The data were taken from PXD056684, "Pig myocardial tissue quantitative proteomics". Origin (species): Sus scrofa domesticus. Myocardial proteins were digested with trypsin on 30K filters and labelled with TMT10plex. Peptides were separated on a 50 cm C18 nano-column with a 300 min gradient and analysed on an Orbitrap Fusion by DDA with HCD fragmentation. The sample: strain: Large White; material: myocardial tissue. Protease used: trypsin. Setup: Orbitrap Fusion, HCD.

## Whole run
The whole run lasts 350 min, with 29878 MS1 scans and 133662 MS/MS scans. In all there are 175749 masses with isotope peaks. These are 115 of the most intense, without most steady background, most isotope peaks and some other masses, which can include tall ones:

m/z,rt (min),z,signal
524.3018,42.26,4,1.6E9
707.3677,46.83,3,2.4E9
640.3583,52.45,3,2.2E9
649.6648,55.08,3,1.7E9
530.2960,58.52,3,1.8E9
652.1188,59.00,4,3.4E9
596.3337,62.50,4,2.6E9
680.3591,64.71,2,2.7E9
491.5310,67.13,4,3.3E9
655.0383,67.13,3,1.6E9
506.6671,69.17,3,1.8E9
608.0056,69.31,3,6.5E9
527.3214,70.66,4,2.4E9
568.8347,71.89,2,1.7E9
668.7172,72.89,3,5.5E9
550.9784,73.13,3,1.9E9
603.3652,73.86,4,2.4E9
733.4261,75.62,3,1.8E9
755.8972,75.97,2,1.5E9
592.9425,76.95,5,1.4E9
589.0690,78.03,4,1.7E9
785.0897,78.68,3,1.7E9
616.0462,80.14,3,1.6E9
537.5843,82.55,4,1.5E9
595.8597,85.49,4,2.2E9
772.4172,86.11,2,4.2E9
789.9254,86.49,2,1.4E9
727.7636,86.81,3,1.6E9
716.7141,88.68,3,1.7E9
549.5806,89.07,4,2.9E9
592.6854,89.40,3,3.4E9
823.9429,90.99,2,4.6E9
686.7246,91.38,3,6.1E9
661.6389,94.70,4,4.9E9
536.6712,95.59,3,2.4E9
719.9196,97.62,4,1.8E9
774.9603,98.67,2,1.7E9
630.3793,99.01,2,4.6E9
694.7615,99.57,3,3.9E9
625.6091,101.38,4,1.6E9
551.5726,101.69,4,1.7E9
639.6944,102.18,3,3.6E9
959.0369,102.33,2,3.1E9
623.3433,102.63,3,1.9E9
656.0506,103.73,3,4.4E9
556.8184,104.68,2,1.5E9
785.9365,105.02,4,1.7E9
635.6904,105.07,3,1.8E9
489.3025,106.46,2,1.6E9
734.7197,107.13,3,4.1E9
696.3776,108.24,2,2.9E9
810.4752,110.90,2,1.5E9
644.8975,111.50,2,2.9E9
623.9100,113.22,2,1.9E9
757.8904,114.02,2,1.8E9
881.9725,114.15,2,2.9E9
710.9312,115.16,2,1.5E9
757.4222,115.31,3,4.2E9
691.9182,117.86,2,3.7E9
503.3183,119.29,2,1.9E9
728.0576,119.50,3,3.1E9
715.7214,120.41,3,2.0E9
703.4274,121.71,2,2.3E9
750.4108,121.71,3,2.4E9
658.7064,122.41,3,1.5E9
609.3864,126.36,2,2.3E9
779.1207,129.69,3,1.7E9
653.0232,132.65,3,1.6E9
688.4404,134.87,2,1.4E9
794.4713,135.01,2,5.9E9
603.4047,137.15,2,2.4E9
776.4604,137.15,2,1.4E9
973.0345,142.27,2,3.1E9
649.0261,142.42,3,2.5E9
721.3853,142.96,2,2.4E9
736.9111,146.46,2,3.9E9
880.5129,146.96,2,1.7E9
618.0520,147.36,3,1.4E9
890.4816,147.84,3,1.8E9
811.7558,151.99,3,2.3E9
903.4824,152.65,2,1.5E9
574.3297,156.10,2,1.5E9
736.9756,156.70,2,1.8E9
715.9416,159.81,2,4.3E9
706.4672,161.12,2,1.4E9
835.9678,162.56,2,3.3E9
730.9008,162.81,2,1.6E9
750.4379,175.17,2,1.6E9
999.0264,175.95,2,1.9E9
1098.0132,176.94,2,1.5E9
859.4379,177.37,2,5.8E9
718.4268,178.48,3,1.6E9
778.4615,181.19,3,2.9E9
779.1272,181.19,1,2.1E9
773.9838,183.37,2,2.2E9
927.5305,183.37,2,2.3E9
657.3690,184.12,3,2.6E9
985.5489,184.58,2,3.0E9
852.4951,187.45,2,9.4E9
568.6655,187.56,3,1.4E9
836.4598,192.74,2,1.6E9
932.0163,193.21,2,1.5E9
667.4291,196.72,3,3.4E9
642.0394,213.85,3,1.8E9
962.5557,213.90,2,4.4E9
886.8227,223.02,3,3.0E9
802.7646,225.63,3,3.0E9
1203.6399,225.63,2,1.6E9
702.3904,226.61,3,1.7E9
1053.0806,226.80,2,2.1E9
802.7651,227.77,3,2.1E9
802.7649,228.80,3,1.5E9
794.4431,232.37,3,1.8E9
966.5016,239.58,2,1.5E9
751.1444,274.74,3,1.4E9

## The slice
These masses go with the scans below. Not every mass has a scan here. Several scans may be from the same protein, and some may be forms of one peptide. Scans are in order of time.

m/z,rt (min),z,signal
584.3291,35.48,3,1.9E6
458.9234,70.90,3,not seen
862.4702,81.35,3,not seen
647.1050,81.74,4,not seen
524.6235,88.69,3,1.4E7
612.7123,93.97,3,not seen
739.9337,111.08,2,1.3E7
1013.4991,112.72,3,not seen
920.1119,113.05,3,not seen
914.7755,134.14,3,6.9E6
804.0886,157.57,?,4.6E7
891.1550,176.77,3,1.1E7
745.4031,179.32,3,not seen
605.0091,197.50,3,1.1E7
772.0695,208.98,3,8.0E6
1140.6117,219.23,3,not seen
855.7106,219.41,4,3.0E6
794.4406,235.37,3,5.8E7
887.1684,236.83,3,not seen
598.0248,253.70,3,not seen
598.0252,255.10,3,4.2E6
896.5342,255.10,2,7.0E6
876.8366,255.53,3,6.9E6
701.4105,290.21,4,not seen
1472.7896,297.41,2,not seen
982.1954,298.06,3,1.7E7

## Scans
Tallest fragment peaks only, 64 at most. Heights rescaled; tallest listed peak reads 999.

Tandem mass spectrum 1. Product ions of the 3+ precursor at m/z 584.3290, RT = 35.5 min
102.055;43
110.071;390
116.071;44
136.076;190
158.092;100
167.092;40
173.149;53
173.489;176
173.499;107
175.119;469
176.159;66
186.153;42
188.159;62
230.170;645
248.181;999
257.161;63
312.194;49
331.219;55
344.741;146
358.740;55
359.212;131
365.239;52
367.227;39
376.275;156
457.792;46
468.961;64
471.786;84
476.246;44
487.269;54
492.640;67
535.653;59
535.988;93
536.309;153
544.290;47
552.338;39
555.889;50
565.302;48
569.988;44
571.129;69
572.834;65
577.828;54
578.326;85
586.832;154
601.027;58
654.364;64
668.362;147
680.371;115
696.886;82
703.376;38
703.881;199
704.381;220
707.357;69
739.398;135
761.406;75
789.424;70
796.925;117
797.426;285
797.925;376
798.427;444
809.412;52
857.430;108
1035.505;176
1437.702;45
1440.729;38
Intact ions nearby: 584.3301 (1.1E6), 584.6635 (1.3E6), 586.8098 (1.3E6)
What it could be:
- (+229.16)-EK(+229.16)PEETYAAVR | 99%
What each peak is: imm E = 102.055; imm Y = 136.076; y1-NH3 = 158.092; y1 = 175.119; tag ion = 230.170; y2-NH3 = 257.161; a1 = 331.219; b2^2 = 358.740; b1 = 359.212; b4^2 = 471.786; b5^2 = 536.309; b6-H2O^2 = 577.828; prec-H2O^3 = 578.326; b6^2 = 586.832; b7^2 = 668.362; y6 = 680.371; y10^2 = 696.886; b8^2 = 703.881; b8^2 M+1 = 704.381; b9^2 = 739.398; y7 = 809.412; y9 = 1035.505

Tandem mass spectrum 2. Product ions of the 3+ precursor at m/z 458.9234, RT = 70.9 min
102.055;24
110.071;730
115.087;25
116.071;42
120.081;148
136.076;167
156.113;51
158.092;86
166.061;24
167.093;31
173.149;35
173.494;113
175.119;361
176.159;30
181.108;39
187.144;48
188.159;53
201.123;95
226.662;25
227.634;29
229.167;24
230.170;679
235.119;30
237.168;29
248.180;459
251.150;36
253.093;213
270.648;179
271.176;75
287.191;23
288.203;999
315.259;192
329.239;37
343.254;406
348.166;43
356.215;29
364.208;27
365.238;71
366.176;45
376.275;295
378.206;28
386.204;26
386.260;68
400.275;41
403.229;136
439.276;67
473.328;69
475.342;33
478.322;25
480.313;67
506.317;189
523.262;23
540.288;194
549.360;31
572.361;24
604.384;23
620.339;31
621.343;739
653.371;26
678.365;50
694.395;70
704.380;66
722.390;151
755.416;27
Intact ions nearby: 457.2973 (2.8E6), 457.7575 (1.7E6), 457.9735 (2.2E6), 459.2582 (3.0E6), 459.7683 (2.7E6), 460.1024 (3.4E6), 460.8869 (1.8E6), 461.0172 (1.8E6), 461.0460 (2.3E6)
What it could be:
- (+229.16)-IYDTIHDIR | 99%
What each peak is: imm H = 110.071; imm Y = 136.076; y1-NH3 = 158.092; y1 = 175.119; tag ion = 230.170; IH internal = 251.150; HD internal = 253.093; y4^2 = 270.648; y2-NH3 = 271.176; y2 = 288.203; a1 = 315.259; b1 = 343.254; IHD internal = 366.176; y3-NH3 = 386.204; y3 = 403.229; a2 = 478.322; b2 = 506.317; y4-NH3 = 523.262; y4 = 540.288; b3 = 621.343; y5 = 653.371; a4 = 694.395; b4-H2O = 704.380; b4 = 722.390

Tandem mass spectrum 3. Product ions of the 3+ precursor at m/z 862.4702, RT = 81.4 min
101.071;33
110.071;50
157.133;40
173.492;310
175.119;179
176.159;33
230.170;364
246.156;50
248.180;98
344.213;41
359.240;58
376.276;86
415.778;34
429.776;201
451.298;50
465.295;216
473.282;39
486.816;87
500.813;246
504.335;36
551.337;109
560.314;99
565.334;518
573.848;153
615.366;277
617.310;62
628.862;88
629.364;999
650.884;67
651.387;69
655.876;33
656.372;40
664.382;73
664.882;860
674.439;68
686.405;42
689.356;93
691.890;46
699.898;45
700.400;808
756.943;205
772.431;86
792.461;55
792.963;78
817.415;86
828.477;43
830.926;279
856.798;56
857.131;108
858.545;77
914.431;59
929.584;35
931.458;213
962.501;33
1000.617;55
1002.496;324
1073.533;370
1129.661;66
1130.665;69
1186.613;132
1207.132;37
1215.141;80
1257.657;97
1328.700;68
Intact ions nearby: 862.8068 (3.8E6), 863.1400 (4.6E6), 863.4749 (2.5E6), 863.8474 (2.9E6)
What it could be:
- (+229.16)-AK(+229.16)AEAAEQAALAANQESNIAR | 99%
What each peak is: imm Q = 101.071; y1 = 175.119; tag ion = 230.170; y2 = 246.156; y3 = 359.240; b4^2 = 429.776; b5^2 = 465.295; y4 = 473.282; b6^2 = 500.813; y5 = 560.314; b7^2 = 565.334; b8^2 = 629.364; b9-H2O^2 = 655.876; b9-NH3^2 = 656.372; b9^2 = 664.882; y6 = 689.356; b10-NH3^2 = 691.890; b10^2 = 700.400; b11^2 = 756.943; b12^2 = 792.461; b12^2 M+1 = 792.963; y7 = 817.415; prec-NH3^3 = 856.798; prec-NH3^3 M+1 = 857.131; b4 = 858.545; y8-NH3 = 914.431; b5 = 929.584; y8 = 931.458; b6 = 1000.617; y9 = 1002.496; y10 = 1073.533; b7 = 1129.661; b7 M+1 = 1130.665; y11 = 1186.613; y12 = 1257.657; y13 = 1328.700

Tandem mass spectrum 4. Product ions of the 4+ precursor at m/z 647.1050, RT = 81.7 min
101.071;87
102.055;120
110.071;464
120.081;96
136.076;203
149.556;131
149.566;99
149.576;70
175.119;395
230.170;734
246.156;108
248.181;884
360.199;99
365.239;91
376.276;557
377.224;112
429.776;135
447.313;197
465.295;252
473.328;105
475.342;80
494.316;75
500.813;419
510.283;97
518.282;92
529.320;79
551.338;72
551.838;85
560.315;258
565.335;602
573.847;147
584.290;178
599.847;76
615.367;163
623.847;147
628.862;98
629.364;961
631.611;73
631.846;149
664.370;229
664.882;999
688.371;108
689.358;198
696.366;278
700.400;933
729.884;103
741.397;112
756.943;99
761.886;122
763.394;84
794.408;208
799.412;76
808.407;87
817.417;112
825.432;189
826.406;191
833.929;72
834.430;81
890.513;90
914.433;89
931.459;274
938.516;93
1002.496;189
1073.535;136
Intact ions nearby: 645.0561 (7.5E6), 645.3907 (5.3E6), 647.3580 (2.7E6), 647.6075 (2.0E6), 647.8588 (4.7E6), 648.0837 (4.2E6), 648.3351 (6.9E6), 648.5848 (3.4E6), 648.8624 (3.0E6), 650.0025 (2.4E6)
Same neutral mass as scan 3, at another charge and at about the same time. Shared peaks include that scan's y1, y2, y5, y6, y7, y8, y9 and y10.
What it could be:
- (+229.16)-AK(+229.16)AEAAEQAALAANQESNIAR | 99%
What each peak is: imm Q = 101.071; imm E = 102.055; y1 = 175.119; tag ion = 230.170; y2 = 246.156; b4^2 = 429.776; b5^2 = 465.295; b6^2 = 500.813; y5 = 560.315; b7^2 = 565.335; b8^2 = 629.364; b9^2 = 664.882; y6 = 689.358; b10^2 = 700.400; b11^2 = 756.943; y7-H2O = 799.412; y7 = 817.417; y8-NH3 = 914.433; y8 = 931.459; y9 = 1002.496; y10 = 1073.535
Probably co-isolated: (+229.16)-K(+229.16)MEGDLNEM(+15.99)EIQLSHANR (4+, m/z 648.08): y3 = 360.199; y5 = 584.290; y7 = 825.432; y8 = 938.516

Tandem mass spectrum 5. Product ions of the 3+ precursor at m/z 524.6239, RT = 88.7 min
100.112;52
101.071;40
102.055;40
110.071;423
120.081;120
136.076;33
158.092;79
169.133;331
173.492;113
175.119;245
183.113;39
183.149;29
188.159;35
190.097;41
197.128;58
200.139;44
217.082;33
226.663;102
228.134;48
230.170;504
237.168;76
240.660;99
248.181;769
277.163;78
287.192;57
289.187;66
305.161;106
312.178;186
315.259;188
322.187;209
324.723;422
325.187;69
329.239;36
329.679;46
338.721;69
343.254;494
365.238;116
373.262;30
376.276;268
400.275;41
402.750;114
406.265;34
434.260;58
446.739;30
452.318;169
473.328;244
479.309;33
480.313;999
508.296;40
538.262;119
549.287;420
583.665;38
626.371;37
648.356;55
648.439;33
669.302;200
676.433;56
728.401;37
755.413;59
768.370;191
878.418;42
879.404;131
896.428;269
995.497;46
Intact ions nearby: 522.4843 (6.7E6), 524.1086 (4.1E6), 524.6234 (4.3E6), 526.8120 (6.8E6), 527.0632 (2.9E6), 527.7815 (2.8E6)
What it could be:
- (+229.16)-IHPVQVMSEFR | 99%
What each peak is: imm Q = 101.071; imm E = 102.055; imm H = 110.071; imm F = 120.081; y1-NH3 = 158.092; PV-CO internal = 169.133; y1 = 175.119; PV internal = 197.128; VQ-CO internal = 200.139; SE internal = 217.082; VQ internal = 228.134; tag ion = 230.170; b2^2 = 240.660; b3^2 = 289.187; y2-NH3 = 305.161; a1 = 315.259; y2 = 322.187; PVQ internal = 325.187; b4^2 = 338.721; b1 = 343.254; b5^2 = 402.750; a2 = 452.318; b2 = 480.313; y4 = 538.262; a4 = 648.439; y5 = 669.302; b4 = 676.433; y6 = 768.370; y7-H2O = 878.418; y7-NH3 = 879.404; y7 = 896.428; y8 = 995.497

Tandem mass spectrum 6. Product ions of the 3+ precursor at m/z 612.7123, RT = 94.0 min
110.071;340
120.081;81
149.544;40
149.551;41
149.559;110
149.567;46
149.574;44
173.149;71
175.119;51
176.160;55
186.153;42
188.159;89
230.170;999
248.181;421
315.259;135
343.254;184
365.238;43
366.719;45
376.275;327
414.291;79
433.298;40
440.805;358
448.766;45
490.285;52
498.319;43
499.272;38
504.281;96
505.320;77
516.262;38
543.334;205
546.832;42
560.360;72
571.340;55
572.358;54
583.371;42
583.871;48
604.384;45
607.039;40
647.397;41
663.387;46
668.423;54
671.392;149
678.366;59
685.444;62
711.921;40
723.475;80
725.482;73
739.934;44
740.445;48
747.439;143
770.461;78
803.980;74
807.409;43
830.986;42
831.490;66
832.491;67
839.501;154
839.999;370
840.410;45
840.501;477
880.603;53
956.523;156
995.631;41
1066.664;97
What it could be:
- (+229.16)-IAEQVADFK(+229.16)K(+229.16) | 99%
What each peak is: imm F = 120.081; tag ion = 230.170; a1 = 315.259; b1 = 343.254; y1 = 376.275; b2 = 414.291; y3^2 = 440.805; y4^2 = 498.319; b3 = 543.334; y6^2 = 583.371; y6^2 M+1 = 583.871; prec-NH3^3 = 607.039; y7^2 = 647.397; b4 = 671.392; y8^2 = 711.921; y9^2 = 747.439; b5 = 770.461; y3 = 880.603; b7 = 956.523; y4 = 995.631; y5 = 1066.664

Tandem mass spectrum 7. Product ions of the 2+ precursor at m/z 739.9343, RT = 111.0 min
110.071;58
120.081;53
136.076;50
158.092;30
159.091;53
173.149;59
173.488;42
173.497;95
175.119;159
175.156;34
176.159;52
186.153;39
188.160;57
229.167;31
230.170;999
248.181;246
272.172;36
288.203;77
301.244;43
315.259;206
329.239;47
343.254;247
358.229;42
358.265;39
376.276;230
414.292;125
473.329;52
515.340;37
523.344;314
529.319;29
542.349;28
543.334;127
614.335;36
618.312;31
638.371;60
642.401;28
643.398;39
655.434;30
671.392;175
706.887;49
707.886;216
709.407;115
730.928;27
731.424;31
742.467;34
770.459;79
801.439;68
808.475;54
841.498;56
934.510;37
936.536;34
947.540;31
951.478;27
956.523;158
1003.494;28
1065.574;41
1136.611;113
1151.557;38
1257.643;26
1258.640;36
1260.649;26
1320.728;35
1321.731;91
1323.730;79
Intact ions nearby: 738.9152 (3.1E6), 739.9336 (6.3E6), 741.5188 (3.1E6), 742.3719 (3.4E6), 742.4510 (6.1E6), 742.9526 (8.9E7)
Relative to scan 6, this peptide measures about 357.26 Da lighter. Recurring here: that scan's b1, b2, b3, b4, b5, b7 and y1. Moved by the same mass: that scan's y3 to 523.344 (y2 here), y4 to 638.371 (y3 here), y5 to 709.407 (y4 here).
What it could be:
- (+229.16)-IAEQVADFK(+229.16) | 99%
What each peak is: imm F = 120.081; tag ion = 230.170; a1 = 315.259; b1 = 343.254; y1-H2O = 358.265; y1 = 376.276; b2 = 414.292; a3 = 515.340; y2 = 523.344; b3 = 543.334; y3 = 638.371; a4 = 643.398; b4 = 671.392; y4 = 709.407; prec-H2O^2 = 730.928; prec-NH3^2 = 731.424; a5 = 742.467; b5 = 770.459; y5 = 808.475; b6 = 841.498; y6 = 936.536; b7 = 956.523; y7 = 1065.574; y8 = 1136.611

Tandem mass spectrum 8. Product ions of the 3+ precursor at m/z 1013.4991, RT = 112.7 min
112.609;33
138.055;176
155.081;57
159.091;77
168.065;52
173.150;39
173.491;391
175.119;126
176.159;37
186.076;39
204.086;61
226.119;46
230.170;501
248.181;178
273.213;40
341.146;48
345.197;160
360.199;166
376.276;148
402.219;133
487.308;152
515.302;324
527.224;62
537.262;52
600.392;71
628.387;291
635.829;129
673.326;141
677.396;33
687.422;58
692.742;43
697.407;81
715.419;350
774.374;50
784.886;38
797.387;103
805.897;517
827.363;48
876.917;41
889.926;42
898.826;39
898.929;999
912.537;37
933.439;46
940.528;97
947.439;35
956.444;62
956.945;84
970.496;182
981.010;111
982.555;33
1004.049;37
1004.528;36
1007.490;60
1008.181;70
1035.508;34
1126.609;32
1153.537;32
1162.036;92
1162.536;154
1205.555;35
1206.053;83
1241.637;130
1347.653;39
What it could be:
- (+229.16)-DGLLSPGAWN(+0.98)GEPGGEGSRPVTPSEGAGR isolated at M+1 | 90%
What each peak is: PG internal = 155.081; imm W = 159.091; y1 = 175.119; PGA internal = 226.119; tag ion = 230.170; GEPG internal = 341.146; b1 = 345.197; y4 = 360.199; b2 = 402.219; a3 = 487.308; b3 = 515.302; PGAWN(+0.98) internal = 527.224; a4 = 600.392; b4 = 628.387; y13^2 = 635.829; y7 = 673.326; a5 = 687.422; b5-H2O = 697.407; b5 = 715.419; y8 = 774.374; y17-NH3^2 = 797.387; y17^2 = 805.897; y19-H2O^2 = 889.926; y19^2 = 898.929; a8 = 912.537; b8 = 940.528; y20-H2O^2 = 947.439; y20^2 = 956.444; y20^2 M+1 = 956.945; y10 = 970.496; prec-NH3^3 = 1007.490; b9 = 1126.609; y24^2 = 1162.036; y24^2 M+1 = 1162.536; y25^2 = 1205.555; y25^2 M+1 = 1206.053; b10 = 1241.637

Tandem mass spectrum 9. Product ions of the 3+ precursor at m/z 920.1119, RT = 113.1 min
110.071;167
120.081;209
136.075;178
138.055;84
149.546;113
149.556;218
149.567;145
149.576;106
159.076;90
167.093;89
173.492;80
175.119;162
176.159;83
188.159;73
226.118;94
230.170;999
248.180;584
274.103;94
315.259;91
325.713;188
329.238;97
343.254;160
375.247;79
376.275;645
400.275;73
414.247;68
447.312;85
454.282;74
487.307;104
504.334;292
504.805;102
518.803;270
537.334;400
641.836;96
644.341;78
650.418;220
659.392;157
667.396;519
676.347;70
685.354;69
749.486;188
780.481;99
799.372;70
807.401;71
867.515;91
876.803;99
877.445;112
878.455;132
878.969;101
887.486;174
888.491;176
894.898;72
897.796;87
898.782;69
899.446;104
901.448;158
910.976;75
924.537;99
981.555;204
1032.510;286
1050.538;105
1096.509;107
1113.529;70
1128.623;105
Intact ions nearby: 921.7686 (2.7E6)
What it could be:
- (+229.16)-VAHIVTGEMDSYEP(+15.99)GAYTEGVMR isolated at M+1 | 65%
- (+229.16)-VAHIVTGEMDSYEPGAYTEGVM(+15.99)R isolated at M+1 | 25%
The fragments leave the site open.
What each peak is (first sequence): imm H = 110.071; imm Y = 136.075; y1 = 175.119; tag ion = 230.170; b4^2 = 325.713; b1 = 329.238; b5^2 = 375.247; b2 = 400.275; b7^2 = 454.282; b8^2 = 518.803; b3 = 537.334; b10^2 = 641.836; b4 = 650.418; b11-H2O^2 = 676.347; b11^2 = 685.354; b5 = 749.486; y10 = 1096.509

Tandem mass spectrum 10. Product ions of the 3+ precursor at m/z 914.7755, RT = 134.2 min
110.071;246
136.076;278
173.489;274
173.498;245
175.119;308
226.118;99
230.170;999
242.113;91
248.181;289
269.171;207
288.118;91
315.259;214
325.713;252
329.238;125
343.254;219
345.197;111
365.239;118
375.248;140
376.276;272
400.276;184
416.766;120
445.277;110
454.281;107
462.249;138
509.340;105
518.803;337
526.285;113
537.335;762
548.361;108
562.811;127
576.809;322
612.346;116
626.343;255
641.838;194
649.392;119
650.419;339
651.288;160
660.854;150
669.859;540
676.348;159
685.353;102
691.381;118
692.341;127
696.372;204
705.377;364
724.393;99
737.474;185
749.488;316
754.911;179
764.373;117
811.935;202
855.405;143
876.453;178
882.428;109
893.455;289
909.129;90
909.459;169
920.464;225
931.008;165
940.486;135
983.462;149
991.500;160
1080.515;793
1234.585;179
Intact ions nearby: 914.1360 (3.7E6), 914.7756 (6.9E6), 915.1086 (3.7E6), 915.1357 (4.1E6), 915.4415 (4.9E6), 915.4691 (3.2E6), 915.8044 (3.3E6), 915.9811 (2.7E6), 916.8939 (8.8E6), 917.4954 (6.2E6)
What it could be:
- (+229.16)-VAHIVTGEMDSYEPGAYTEGVMR isolated at M+1 | 99%
What each peak is: imm H = 110.071; imm Y = 136.076; y1 = 175.119; PGA internal = 226.118; tag ion = 230.170; b3^2 = 269.171; TGE internal = 288.118; b4^2 = 325.713; b1 = 329.238; b5^2 = 375.248; b2 = 400.276; b6-H2O^2 = 416.766; b7-H2O^2 = 445.277; b7^2 = 454.281; y4 = 462.249; a3 = 509.340; b8^2 = 518.803; b3 = 537.335; b10^2 = 641.838; b4 = 650.419; b11-H2O^2 = 676.348; b11^2 = 685.353; y6 = 692.341; b5 = 749.488; y7 = 855.405; y9 = 983.462; y10 = 1080.515

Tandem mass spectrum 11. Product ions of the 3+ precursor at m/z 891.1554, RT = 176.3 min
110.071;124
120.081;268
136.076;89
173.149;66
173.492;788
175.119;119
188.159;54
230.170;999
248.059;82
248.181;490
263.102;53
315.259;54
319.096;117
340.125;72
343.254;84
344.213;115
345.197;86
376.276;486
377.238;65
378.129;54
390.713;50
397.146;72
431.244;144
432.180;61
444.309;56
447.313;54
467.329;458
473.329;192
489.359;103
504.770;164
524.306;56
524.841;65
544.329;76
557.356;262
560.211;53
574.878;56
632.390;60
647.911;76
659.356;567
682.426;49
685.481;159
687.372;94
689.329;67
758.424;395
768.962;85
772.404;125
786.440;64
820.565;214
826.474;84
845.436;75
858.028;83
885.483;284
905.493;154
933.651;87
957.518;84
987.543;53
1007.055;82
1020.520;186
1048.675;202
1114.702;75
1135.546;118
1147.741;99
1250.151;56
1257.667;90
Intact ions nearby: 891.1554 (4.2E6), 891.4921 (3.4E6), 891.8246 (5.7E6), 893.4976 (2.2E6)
What it could be:
- (+229.16)-NSLDVFDDNQFVDISK(+229.16)K(+229.16) | 99%
What each peak is: imm F = 120.081; tag ion = 230.170; FD internal = 263.102; b1 = 344.213; y1 = 376.276; FDD internal = 378.129; b2 = 431.244; y4^2 = 467.329; y5^2 = 524.841; b3 = 544.329; y7^2 = 647.911; b4 = 659.356; b5 = 758.424; y9^2 = 768.962; y3 = 820.565; y10^2 = 826.474; prec-NH3^3 = 885.483; b6 = 905.493; y4 = 933.651; y12^2 = 957.518; y13^2 = 1007.055; b7 = 1020.520; y5 = 1048.675; b8 = 1135.546; y6 = 1147.741

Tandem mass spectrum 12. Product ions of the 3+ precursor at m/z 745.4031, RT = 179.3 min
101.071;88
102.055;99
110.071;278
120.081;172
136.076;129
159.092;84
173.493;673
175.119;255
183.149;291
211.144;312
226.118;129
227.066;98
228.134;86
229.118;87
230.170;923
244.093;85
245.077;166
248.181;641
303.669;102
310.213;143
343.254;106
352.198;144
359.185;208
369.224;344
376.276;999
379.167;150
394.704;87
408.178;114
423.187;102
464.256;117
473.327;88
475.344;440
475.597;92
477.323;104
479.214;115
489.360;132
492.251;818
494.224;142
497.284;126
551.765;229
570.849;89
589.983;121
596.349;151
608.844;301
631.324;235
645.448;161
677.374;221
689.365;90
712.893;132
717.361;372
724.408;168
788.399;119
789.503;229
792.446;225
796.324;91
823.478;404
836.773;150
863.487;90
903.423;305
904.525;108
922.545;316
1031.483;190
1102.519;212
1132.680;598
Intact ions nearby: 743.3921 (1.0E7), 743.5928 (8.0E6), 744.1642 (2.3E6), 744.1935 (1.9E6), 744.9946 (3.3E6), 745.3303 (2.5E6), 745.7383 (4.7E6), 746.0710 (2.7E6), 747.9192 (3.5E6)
What it could be:
- (+229.16)-RLEAIISGAALLADSSC(+57.02)TR isolated at M+1 | 30%
What each peak is: imm E = 102.055; y1 = 175.119; tag ion = 230.170; b9^2 = 570.849; y7 = 796.324

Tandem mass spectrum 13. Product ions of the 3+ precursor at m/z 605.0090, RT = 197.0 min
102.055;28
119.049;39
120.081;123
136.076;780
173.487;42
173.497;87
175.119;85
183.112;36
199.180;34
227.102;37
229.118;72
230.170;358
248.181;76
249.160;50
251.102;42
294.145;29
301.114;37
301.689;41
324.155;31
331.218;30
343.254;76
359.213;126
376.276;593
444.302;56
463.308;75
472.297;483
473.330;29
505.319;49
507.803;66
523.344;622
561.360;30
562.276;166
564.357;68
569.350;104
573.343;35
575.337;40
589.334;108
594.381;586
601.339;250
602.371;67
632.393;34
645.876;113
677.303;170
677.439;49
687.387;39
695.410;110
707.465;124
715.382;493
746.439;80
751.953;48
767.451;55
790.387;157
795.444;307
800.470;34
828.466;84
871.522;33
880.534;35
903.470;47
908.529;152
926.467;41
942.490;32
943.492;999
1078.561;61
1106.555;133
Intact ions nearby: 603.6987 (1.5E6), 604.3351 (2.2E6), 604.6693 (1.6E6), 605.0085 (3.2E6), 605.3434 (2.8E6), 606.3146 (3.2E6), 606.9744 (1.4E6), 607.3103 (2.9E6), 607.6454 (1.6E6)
What it could be:
- (+229.16)-ELENLDYLAFK(+229.16) | 99%
What each peak is: imm E = 102.055; imm F = 120.081; imm Y = 136.076; LD internal = 229.118; tag ion = 230.170; a1 = 331.218; b1 = 359.213; y1 = 376.276; a2 = 444.302; b2 = 472.297; y2 = 523.344; a3 = 573.343; y3 = 594.381; b3 = 601.339; a4 = 687.387; y4 = 707.465; b4 = 715.382; a5 = 800.470; b5 = 828.466; b6-NH3 = 926.467; b6 = 943.492; a7 = 1078.561; b7 = 1106.555
Probably co-isolated: (+229.16)-LEPPELILDANMAR (3+, m/z 604.33): y1 = 175.119; y5 = 562.276; b3 = 569.350; y6 = 677.303; y7 = 790.387; b5 = 795.444; y8 = 903.470; b6 = 908.529

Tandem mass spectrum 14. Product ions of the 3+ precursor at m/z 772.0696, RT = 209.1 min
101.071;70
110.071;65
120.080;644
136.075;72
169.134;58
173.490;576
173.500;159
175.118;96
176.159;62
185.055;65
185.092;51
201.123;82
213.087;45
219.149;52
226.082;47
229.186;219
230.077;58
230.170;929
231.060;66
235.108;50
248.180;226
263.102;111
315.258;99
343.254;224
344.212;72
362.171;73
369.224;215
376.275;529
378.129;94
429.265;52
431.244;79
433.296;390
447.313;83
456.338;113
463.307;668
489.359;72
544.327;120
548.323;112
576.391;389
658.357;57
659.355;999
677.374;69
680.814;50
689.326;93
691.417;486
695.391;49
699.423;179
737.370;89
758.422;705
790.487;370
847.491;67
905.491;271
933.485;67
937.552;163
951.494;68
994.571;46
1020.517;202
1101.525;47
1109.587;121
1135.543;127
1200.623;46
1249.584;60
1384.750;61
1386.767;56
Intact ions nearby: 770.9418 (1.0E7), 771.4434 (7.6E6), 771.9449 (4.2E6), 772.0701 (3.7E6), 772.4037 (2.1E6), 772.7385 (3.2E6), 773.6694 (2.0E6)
Relative to scan 11, this peptide measures about 357.26 Da lighter. The peaks in common include that scan's b2, b3, b4, b5, b6, b7, b8 and y1. Shifted by that mass: scan 11's y3 to 463.307 (y2 here), y4 to 576.391 (y3 here), y5 to 691.417 (y4 here), y6 to 790.487 (y5 here).
What it could be:
- (+229.16)-NSLDVFDDNQFVDISK(+229.16) | 99%
What each peak is: imm Q = 101.071; imm F = 120.080; SL internal = 201.123; DN internal = 230.077; tag ion = 230.170; DD internal = 231.060; FD-CO internal = 235.108; FD internal = 263.102; b1 = 344.212; DVF internal = 362.171; y1 = 376.275; FDD internal = 378.129; b2 = 431.244; y2 = 463.307; b3 = 544.327; y3 = 576.391; b4 = 659.355; y4 = 691.417; b5 = 758.422; y5 = 790.487; b6 = 905.491; y6 = 937.552; b7 = 1020.517; b8 = 1135.543; b9 = 1249.584

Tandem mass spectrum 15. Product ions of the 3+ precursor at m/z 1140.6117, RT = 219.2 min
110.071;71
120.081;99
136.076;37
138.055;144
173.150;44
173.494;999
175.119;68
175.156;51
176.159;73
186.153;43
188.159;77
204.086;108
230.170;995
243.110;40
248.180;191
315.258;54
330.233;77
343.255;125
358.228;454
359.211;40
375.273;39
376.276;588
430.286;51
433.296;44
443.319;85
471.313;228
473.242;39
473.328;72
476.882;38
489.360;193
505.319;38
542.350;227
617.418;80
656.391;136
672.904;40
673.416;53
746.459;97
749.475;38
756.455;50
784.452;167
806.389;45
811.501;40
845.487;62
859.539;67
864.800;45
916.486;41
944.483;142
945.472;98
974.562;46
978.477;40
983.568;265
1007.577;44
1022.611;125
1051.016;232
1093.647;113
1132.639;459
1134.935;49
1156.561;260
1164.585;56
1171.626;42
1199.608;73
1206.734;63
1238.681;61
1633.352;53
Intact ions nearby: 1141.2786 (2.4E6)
What it could be:
- (+229.16)-QIANQC(+57.02)PDPSC(+57.02)K(+229.16)QDLLAYLEQIK(+229.16) | 99%
What each peak is: imm Y = 136.076; tag ion = 230.170; NQ internal = 243.110; a1 = 330.233; b1 = 358.228; y1 = 376.276; a2 = 443.319; b2 = 471.313; y2 = 489.360; b3 = 542.350; y3 = 617.418; b4 = 656.391; y4 = 746.459; a5 = 756.455; b5 = 784.452; y5 = 859.539; a6 = 916.486; b6 = 944.483; PSC(+57.02)K(+229.16)QD internal = 945.472; y6 = 1022.611; b14^2 = 1051.016; y7 = 1093.647; y15^2 = 1132.639; prec-NH3^3 = 1134.935; b8 = 1156.561; b17^2 = 1199.608; y8 = 1206.734; y17^2 = 1238.681

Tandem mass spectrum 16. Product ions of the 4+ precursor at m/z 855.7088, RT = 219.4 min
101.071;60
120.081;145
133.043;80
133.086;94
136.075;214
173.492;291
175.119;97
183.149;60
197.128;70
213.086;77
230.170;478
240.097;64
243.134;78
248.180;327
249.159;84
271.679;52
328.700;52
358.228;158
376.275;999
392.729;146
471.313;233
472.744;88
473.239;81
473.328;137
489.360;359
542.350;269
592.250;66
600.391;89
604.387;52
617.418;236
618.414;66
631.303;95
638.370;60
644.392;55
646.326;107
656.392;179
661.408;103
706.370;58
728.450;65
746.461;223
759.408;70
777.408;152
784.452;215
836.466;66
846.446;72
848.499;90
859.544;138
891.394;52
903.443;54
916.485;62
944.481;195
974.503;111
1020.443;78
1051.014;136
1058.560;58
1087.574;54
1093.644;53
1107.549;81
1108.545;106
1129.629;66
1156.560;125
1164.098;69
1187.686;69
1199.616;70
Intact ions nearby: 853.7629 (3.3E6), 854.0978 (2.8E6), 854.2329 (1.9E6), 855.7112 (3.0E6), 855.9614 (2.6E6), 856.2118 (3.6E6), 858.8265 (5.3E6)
Same neutral mass as scan 15, at another charge and at about the same time. The peaks in common include that scan's b14^2, b17^2, y1, y2, y3, y4, y5 and y7.
What it could be:
- (+229.16)-QIANQC(+57.02)PDPSC(+57.02)K(+229.16)QDLLAYLEQIK(+229.16) | 99%
What each peak is: imm Q = 101.071; imm C(cam) = 133.043; imm Y = 136.075; PD internal = 213.086; tag ion = 230.170; LE internal = 243.134; b1 = 358.228; y1 = 376.275; b2 = 471.313; y2 = 489.360; b3 = 542.350; y3-NH3 = 600.391; y3 = 617.418; b4 = 656.392; y4-H2O = 728.450; y4 = 746.461; b5 = 784.452; y5 = 859.544; a6 = 916.485; b6 = 944.481; b14^2 = 1051.014; y7 = 1093.644; b15^2 = 1107.549; b8 = 1156.560; b16^2 = 1164.098; b17^2 = 1199.616

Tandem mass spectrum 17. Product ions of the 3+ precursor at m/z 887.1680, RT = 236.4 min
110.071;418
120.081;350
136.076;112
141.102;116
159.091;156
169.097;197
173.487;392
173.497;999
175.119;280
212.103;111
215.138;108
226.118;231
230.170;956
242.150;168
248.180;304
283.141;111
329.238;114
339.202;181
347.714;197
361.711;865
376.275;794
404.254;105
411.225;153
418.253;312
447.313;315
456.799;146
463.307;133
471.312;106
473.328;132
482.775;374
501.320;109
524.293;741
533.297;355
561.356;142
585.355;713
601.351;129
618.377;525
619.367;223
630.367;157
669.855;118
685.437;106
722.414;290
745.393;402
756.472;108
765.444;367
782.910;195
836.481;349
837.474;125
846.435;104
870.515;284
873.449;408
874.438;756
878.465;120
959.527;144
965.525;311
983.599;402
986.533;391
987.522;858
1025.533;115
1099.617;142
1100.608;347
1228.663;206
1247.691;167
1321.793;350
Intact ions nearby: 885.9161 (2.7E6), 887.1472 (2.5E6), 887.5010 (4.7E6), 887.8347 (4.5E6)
What it could be:
- (+229.16)-VAANHLETLC(+57.02)PQIINAALALAAR | 99%
What each peak is: imm H = 110.071; y1 = 175.119; tag ion = 230.170; b1 = 329.238; PQI internal = 339.202; b5^2 = 361.711; b6^2 = 418.253; b3 = 471.312; b7^2 = 482.775; b8-H2O^2 = 524.293; b8^2 = 533.297; b4 = 585.355; b10^2 = 669.855; y7 = 685.437; b5 = 722.414; y8 = 756.472; y9 = 870.515; y10 = 983.599; y13 = 1321.793
Probably co-isolated: (+229.16)-GTLEDQIISANPLLEAFGNAK(+229.16) (3+, m/z 887.16): y1 = 376.275; y2 = 447.313; b3 = 501.320; y3 = 561.356; y4 = 618.377; b4 = 630.367; b5 = 745.393; y5 = 765.444; y6 = 836.481; b6 = 873.449; y7 = 965.525; b7 = 986.533; b8 = 1099.617

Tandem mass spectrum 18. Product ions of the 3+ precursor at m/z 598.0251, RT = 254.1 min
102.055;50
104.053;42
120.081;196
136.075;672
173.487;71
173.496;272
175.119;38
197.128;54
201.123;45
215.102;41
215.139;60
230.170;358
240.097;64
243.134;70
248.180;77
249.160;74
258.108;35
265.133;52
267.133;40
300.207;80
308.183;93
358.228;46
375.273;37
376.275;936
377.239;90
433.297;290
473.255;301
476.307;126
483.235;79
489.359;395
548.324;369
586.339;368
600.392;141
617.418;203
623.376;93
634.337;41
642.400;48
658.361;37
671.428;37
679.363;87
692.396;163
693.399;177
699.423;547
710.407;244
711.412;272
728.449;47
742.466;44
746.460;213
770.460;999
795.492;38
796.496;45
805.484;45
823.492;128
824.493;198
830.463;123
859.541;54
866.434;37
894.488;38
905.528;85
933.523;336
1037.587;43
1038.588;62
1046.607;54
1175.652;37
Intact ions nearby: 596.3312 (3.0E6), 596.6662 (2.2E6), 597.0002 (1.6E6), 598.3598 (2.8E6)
Against scan 16, this peptide measures about 1627.75 Da lighter. Shared peaks include scan 16's b1, y1, y2, y3, y4 and y5.
What it could be:
- (+229.16)-QDLLAYLEQIK(+229.16) | 99%
What each peak is: imm E = 102.055; imm Y = 136.075; LE-CO internal = 215.139; tag ion = 230.170; EQ-H2O internal = 240.097; LE internal = 243.134; EQ internal = 258.108; b1 = 358.228; y1 = 376.275; b2 = 473.255; y2 = 489.359; b3 = 586.339; y3-NH3 = 600.392; y3 = 617.418; a4 = 671.428; b4 = 699.423; y4-H2O = 728.449; a5 = 742.466; y4 = 746.460; b5 = 770.460; y5 = 859.541; a6 = 905.528; b6 = 933.523; b7 = 1046.607; b8 = 1175.652

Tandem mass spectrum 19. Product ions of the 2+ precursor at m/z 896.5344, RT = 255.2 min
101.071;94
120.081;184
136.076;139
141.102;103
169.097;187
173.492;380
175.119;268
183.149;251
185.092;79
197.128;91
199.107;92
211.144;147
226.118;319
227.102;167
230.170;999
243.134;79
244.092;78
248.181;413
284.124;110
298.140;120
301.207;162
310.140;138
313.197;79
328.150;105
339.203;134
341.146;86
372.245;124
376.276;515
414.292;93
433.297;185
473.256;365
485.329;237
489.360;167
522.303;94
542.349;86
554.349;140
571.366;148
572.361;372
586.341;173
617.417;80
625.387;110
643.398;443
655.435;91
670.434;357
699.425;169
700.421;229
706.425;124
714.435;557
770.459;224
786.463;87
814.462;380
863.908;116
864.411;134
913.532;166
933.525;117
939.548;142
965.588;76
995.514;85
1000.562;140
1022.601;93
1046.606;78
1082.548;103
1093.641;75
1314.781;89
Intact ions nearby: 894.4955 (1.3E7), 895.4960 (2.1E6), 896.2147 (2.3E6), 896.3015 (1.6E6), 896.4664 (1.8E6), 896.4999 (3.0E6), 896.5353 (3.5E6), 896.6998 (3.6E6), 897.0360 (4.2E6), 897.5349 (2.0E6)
The same neutral mass as scan 18, in a different charge state. Shared peaks include scan 18's b3, b4, b5, b6, b7, y1, y2 and y3.
What it could be:
- (+229.16)-QDLLAYLEQIK(+229.16) | 99%
What each peak is: imm Q = 101.071; imm Y = 136.076; tag ion = 230.170; y1 = 376.276; b2 = 473.256; y2 = 489.360; b3 = 586.341; y3 = 617.417; b4 = 699.425; b5 = 770.459; b6 = 933.525; y6 = 1022.601; b7 = 1046.606; y7 = 1093.641

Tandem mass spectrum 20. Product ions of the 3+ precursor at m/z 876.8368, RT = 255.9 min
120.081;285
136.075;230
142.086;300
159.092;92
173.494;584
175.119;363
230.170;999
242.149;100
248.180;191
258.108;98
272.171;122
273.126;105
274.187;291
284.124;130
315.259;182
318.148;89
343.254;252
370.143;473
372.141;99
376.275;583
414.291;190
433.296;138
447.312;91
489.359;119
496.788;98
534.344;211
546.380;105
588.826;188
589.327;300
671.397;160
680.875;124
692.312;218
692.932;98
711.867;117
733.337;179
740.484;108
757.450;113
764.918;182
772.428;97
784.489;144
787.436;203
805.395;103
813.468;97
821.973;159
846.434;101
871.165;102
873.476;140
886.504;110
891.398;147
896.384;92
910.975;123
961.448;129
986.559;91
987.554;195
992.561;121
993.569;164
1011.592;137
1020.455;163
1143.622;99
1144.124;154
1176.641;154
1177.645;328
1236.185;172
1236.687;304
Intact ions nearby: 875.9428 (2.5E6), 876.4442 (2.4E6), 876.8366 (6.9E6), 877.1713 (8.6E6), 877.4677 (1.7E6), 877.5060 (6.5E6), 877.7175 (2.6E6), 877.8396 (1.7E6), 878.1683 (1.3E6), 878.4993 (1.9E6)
What it could be:
- (+229.16)-IAQEATALK(+229.16)EELTGALQEVR | 98%
What each peak is: y1 = 175.119; tag ion = 230.170; GAL internal = 242.149; y2 = 274.187; a1 = 315.259; b1 = 343.254; b2 = 414.291; b4 = 671.397; b9^2 = 692.932; b10^2 = 757.450; y7 = 772.428; b11-NH3^2 = 813.468; b11^2 = 821.973; prec-NH3^3 = 871.165; y8 = 873.476; y9 = 986.559; y19^2 = 1143.622; y19^2 M+1 = 1144.124

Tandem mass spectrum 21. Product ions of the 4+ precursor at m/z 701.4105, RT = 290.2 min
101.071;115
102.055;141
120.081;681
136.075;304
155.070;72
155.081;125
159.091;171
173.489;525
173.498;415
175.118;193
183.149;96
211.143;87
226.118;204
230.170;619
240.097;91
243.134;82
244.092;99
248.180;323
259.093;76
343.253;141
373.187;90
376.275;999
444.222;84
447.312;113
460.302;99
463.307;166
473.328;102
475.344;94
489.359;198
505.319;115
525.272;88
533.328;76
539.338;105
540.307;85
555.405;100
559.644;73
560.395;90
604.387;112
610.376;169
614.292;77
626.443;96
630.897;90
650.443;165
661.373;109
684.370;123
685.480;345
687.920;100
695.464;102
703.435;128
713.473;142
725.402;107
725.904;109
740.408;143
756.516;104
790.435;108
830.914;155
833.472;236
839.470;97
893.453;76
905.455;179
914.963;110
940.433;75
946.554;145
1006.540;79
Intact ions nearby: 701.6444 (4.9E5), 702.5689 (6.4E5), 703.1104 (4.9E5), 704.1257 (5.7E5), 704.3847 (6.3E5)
What it could be:
- (+229.16)-VLLASVEEATWNLLDK(+229.16)GEK(+229.16) | 90%
What each peak is: imm E = 102.055; imm W = 159.091; tag ion = 230.170; y1 = 376.275; y4^2 = 460.302; y2 = 505.319; b3 = 555.405; b4 = 626.443; y7^2 = 630.897; a5 = 685.480; y8^2 = 687.920; b5-H2O = 695.464; b5 = 713.473

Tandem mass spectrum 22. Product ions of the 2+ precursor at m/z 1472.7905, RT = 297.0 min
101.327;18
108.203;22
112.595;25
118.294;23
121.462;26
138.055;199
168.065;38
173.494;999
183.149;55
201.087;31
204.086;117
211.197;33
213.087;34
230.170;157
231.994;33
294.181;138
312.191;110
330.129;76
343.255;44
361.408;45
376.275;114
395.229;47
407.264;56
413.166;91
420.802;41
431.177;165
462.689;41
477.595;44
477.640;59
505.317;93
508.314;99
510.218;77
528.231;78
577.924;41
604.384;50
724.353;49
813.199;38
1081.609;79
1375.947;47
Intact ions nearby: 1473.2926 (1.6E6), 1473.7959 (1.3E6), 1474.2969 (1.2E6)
What it could be:
- (+42.01)-SAETPITLTINPQDLQVQTFTVEK(+229.16) | 90%
What each peak is: b2 = 201.087; tag ion = 230.170; TPI-H2O internal = 294.181; TPI internal = 312.191; b3 = 330.129; y1 = 376.275; b4-H2O = 413.166; b4 = 431.177; y2 = 505.317; b5-H2O = 510.218; b5 = 528.231; y3 = 604.384; b7-H2O = 724.353; y7 = 1081.609

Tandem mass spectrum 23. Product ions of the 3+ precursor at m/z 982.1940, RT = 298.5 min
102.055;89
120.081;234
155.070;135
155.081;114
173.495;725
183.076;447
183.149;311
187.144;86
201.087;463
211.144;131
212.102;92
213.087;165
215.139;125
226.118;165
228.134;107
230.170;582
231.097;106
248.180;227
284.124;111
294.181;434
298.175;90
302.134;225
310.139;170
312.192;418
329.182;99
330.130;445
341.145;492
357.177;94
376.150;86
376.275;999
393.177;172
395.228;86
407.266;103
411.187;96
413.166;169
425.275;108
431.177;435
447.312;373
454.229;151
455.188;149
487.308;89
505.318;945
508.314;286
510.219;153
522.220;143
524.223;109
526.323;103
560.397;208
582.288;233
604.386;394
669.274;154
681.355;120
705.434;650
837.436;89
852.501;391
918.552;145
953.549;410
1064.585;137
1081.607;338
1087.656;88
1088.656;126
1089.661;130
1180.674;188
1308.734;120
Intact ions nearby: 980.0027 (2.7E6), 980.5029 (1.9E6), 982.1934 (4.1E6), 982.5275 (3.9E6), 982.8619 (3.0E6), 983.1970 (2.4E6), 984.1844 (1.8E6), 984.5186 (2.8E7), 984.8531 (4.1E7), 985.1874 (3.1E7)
The same neutral mass as scan 22, in a different charge state. Shared peaks include scan 22's b2, b3, b4, y1, y2, y3 and y7.
What it could be:
- (+42.01)-SAETPITLTINPQDLQVQTFTVEK(+229.16) | 99%
What each peak is: a1 = 102.055; imm F = 120.081; b2-H2O = 183.076; PI-CO internal = 183.149; IT-CO internal = 187.144; b2 = 201.087; PI internal = 211.144; NP internal = 212.102; ET-H2O internal = 213.087; IT internal = 215.139; PQ internal = 226.118; IN internal = 228.134; tag ion = 230.170; ET internal = 231.097; y3-NH3^2 = 294.181; a3 = 302.134; TPI internal = 312.192; TIN internal = 329.182; b3 = 330.130; PQD internal = 341.145; QDL internal = 357.177; y1 = 376.275; b4-H2O = 413.166; PITL internal = 425.275; b4 = 431.177; PQDL internal = 454.229; NPQD internal = 455.188; y2-H2O = 487.308; y2 = 505.318; b5-H2O = 510.219; PITLT internal = 526.323; PQDLQ internal = 582.288; y3 = 604.386; PQDLQV internal = 681.355; y4 = 705.434; b8-H2O = 837.436; y5 = 852.501; y6 = 953.549; y7-NH3 = 1064.585; y7 = 1081.607; y8 = 1180.674; y9 = 1308.734

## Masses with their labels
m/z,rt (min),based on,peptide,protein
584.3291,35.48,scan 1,(+229.16)-EK(+229.16)PEETYAAVR,Catenin alpha-3 isoform X2 (A0A480P2K9)
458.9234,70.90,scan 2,(+229.16)-IYDTIHDIR,Catenin alpha-3 isoform X2 (A0A480P2K9)
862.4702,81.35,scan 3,(+229.16)-AK(+229.16)AEAAEQAALAANQESNIAR,Junctophilin (A0A8D1KF37)
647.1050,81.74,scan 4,(+229.16)-AK(+229.16)AEAAEQAALAANQESNIAR,Junctophilin (A0A8D1KF37)
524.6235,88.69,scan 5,(+229.16)-IHPVQVMSEFR,Catenin alpha-3 isoform X2 (A0A480P2K9)
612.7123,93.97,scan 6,(+229.16)-IAEQVADFK(+229.16)K(+229.16),Catenin alpha-3 isoform X2 (A0A480P2K9)
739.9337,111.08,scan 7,(+229.16)-IAEQVADFK(+229.16),Catenin alpha-3 isoform X2 (A0A480P2K9)
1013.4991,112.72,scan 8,(+229.16)-DGLLSPGAWN(+0.98)GEPGGEGSRPVTPSEGAGR isolated at M+1,Junctophilin (A0A8D1KF37)
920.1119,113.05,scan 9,(+229.16)-VAHIVTGEMDSYEP(+15.99)GAYTEGVMR isolated at M+1 (site uncertain),Catenin alpha-3 isoform X2 (A0A480P2K9)
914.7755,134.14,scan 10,(+229.16)-VAHIVTGEMDSYEPGAYTEGVMR isolated at M+1,Catenin alpha-3 isoform X2 (A0A480P2K9)
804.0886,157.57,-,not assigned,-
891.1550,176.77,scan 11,(+229.16)-NSLDVFDDNQFVDISK(+229.16)K(+229.16),Catenin alpha-3 isoform X2 (A0A480P2K9)
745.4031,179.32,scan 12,(+229.16)-RLEAIISGAALLADSSC(+57.02)TR isolated at M+1 (only a guess),"Catenin alpha-3 isoform X2 (A0A480P2K9), if the peptide is right"
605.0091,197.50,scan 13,(+229.16)-ELENLDYLAFK(+229.16),Catenin alpha-3 isoform X2 (A0A480P2K9)
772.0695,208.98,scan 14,(+229.16)-NSLDVFDDNQFVDISK(+229.16),Catenin alpha-3 isoform X2 (A0A480P2K9)
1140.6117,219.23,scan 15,(+229.16)-QIANQC(+57.02)PDPSC(+57.02)K(+229.16)QDLLAYLEQIK(+229.16),Catenin alpha-3 isoform X2 (A0A480P2K9)
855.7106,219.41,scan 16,(+229.16)-QIANQC(+57.02)PDPSC(+57.02)K(+229.16)QDLLAYLEQIK(+229.16),Catenin alpha-3 isoform X2 (A0A480P2K9)
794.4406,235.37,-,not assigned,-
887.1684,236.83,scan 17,(+229.16)-VAANHLETLC(+57.02)PQIINAALALAAR,Catenin alpha-3 isoform X2 (A0A480P2K9)
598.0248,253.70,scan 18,(+229.16)-QDLLAYLEQIK(+229.16),Catenin alpha-3 isoform X2 (A0A480P2K9)
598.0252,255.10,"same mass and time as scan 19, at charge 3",(+229.16)-QDLLAYLEQIK(+229.16),Catenin alpha-3 isoform X2 (A0A480P2K9)
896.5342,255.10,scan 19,(+229.16)-QDLLAYLEQIK(+229.16),Catenin alpha-3 isoform X2 (A0A480P2K9)
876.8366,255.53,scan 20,(+229.16)-IAQEATALK(+229.16)EELTGALQEVR,Catenin alpha-3 isoform X2 (A0A480P2K9)
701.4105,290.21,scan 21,(+229.16)-VLLASVEEATWNLLDK(+229.16)GEK(+229.16),Catenin alpha-3 isoform X2 (A0A480P2K9)
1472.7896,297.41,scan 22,(+42.01)-SAETPITLTINPQDLQVQTFTVEK(+229.16),Catenin alpha-3 isoform X2 (A0A480P2K9)
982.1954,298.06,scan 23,(+42.01)-SAETPITLTINPQDLQVQTFTVEK(+229.16),Catenin alpha-3 isoform X2 (A0A480P2K9)

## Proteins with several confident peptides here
- Scans 1, 2, 5, 6, 7, 9, 10, 11, 13, 14, 15, 16, 17, 18, 19, 20, 21, 22 and 23: 15 peptides of Catenin alpha-3 isoform X2 (A0A480P2K9). These scans cover residues 13-36, 68-106, 191-201, 458-480, 558-580, 607-632, 684-693, 762-784, 873-883 and 891-901 of its 906 residues. Scan 12 may belong here too.
- Scans 3, 4 and 8: 2 peptides of Junctophilin (A0A8D1KF37). These scans cover residues 393-413 and 502-530 of its 692 residues.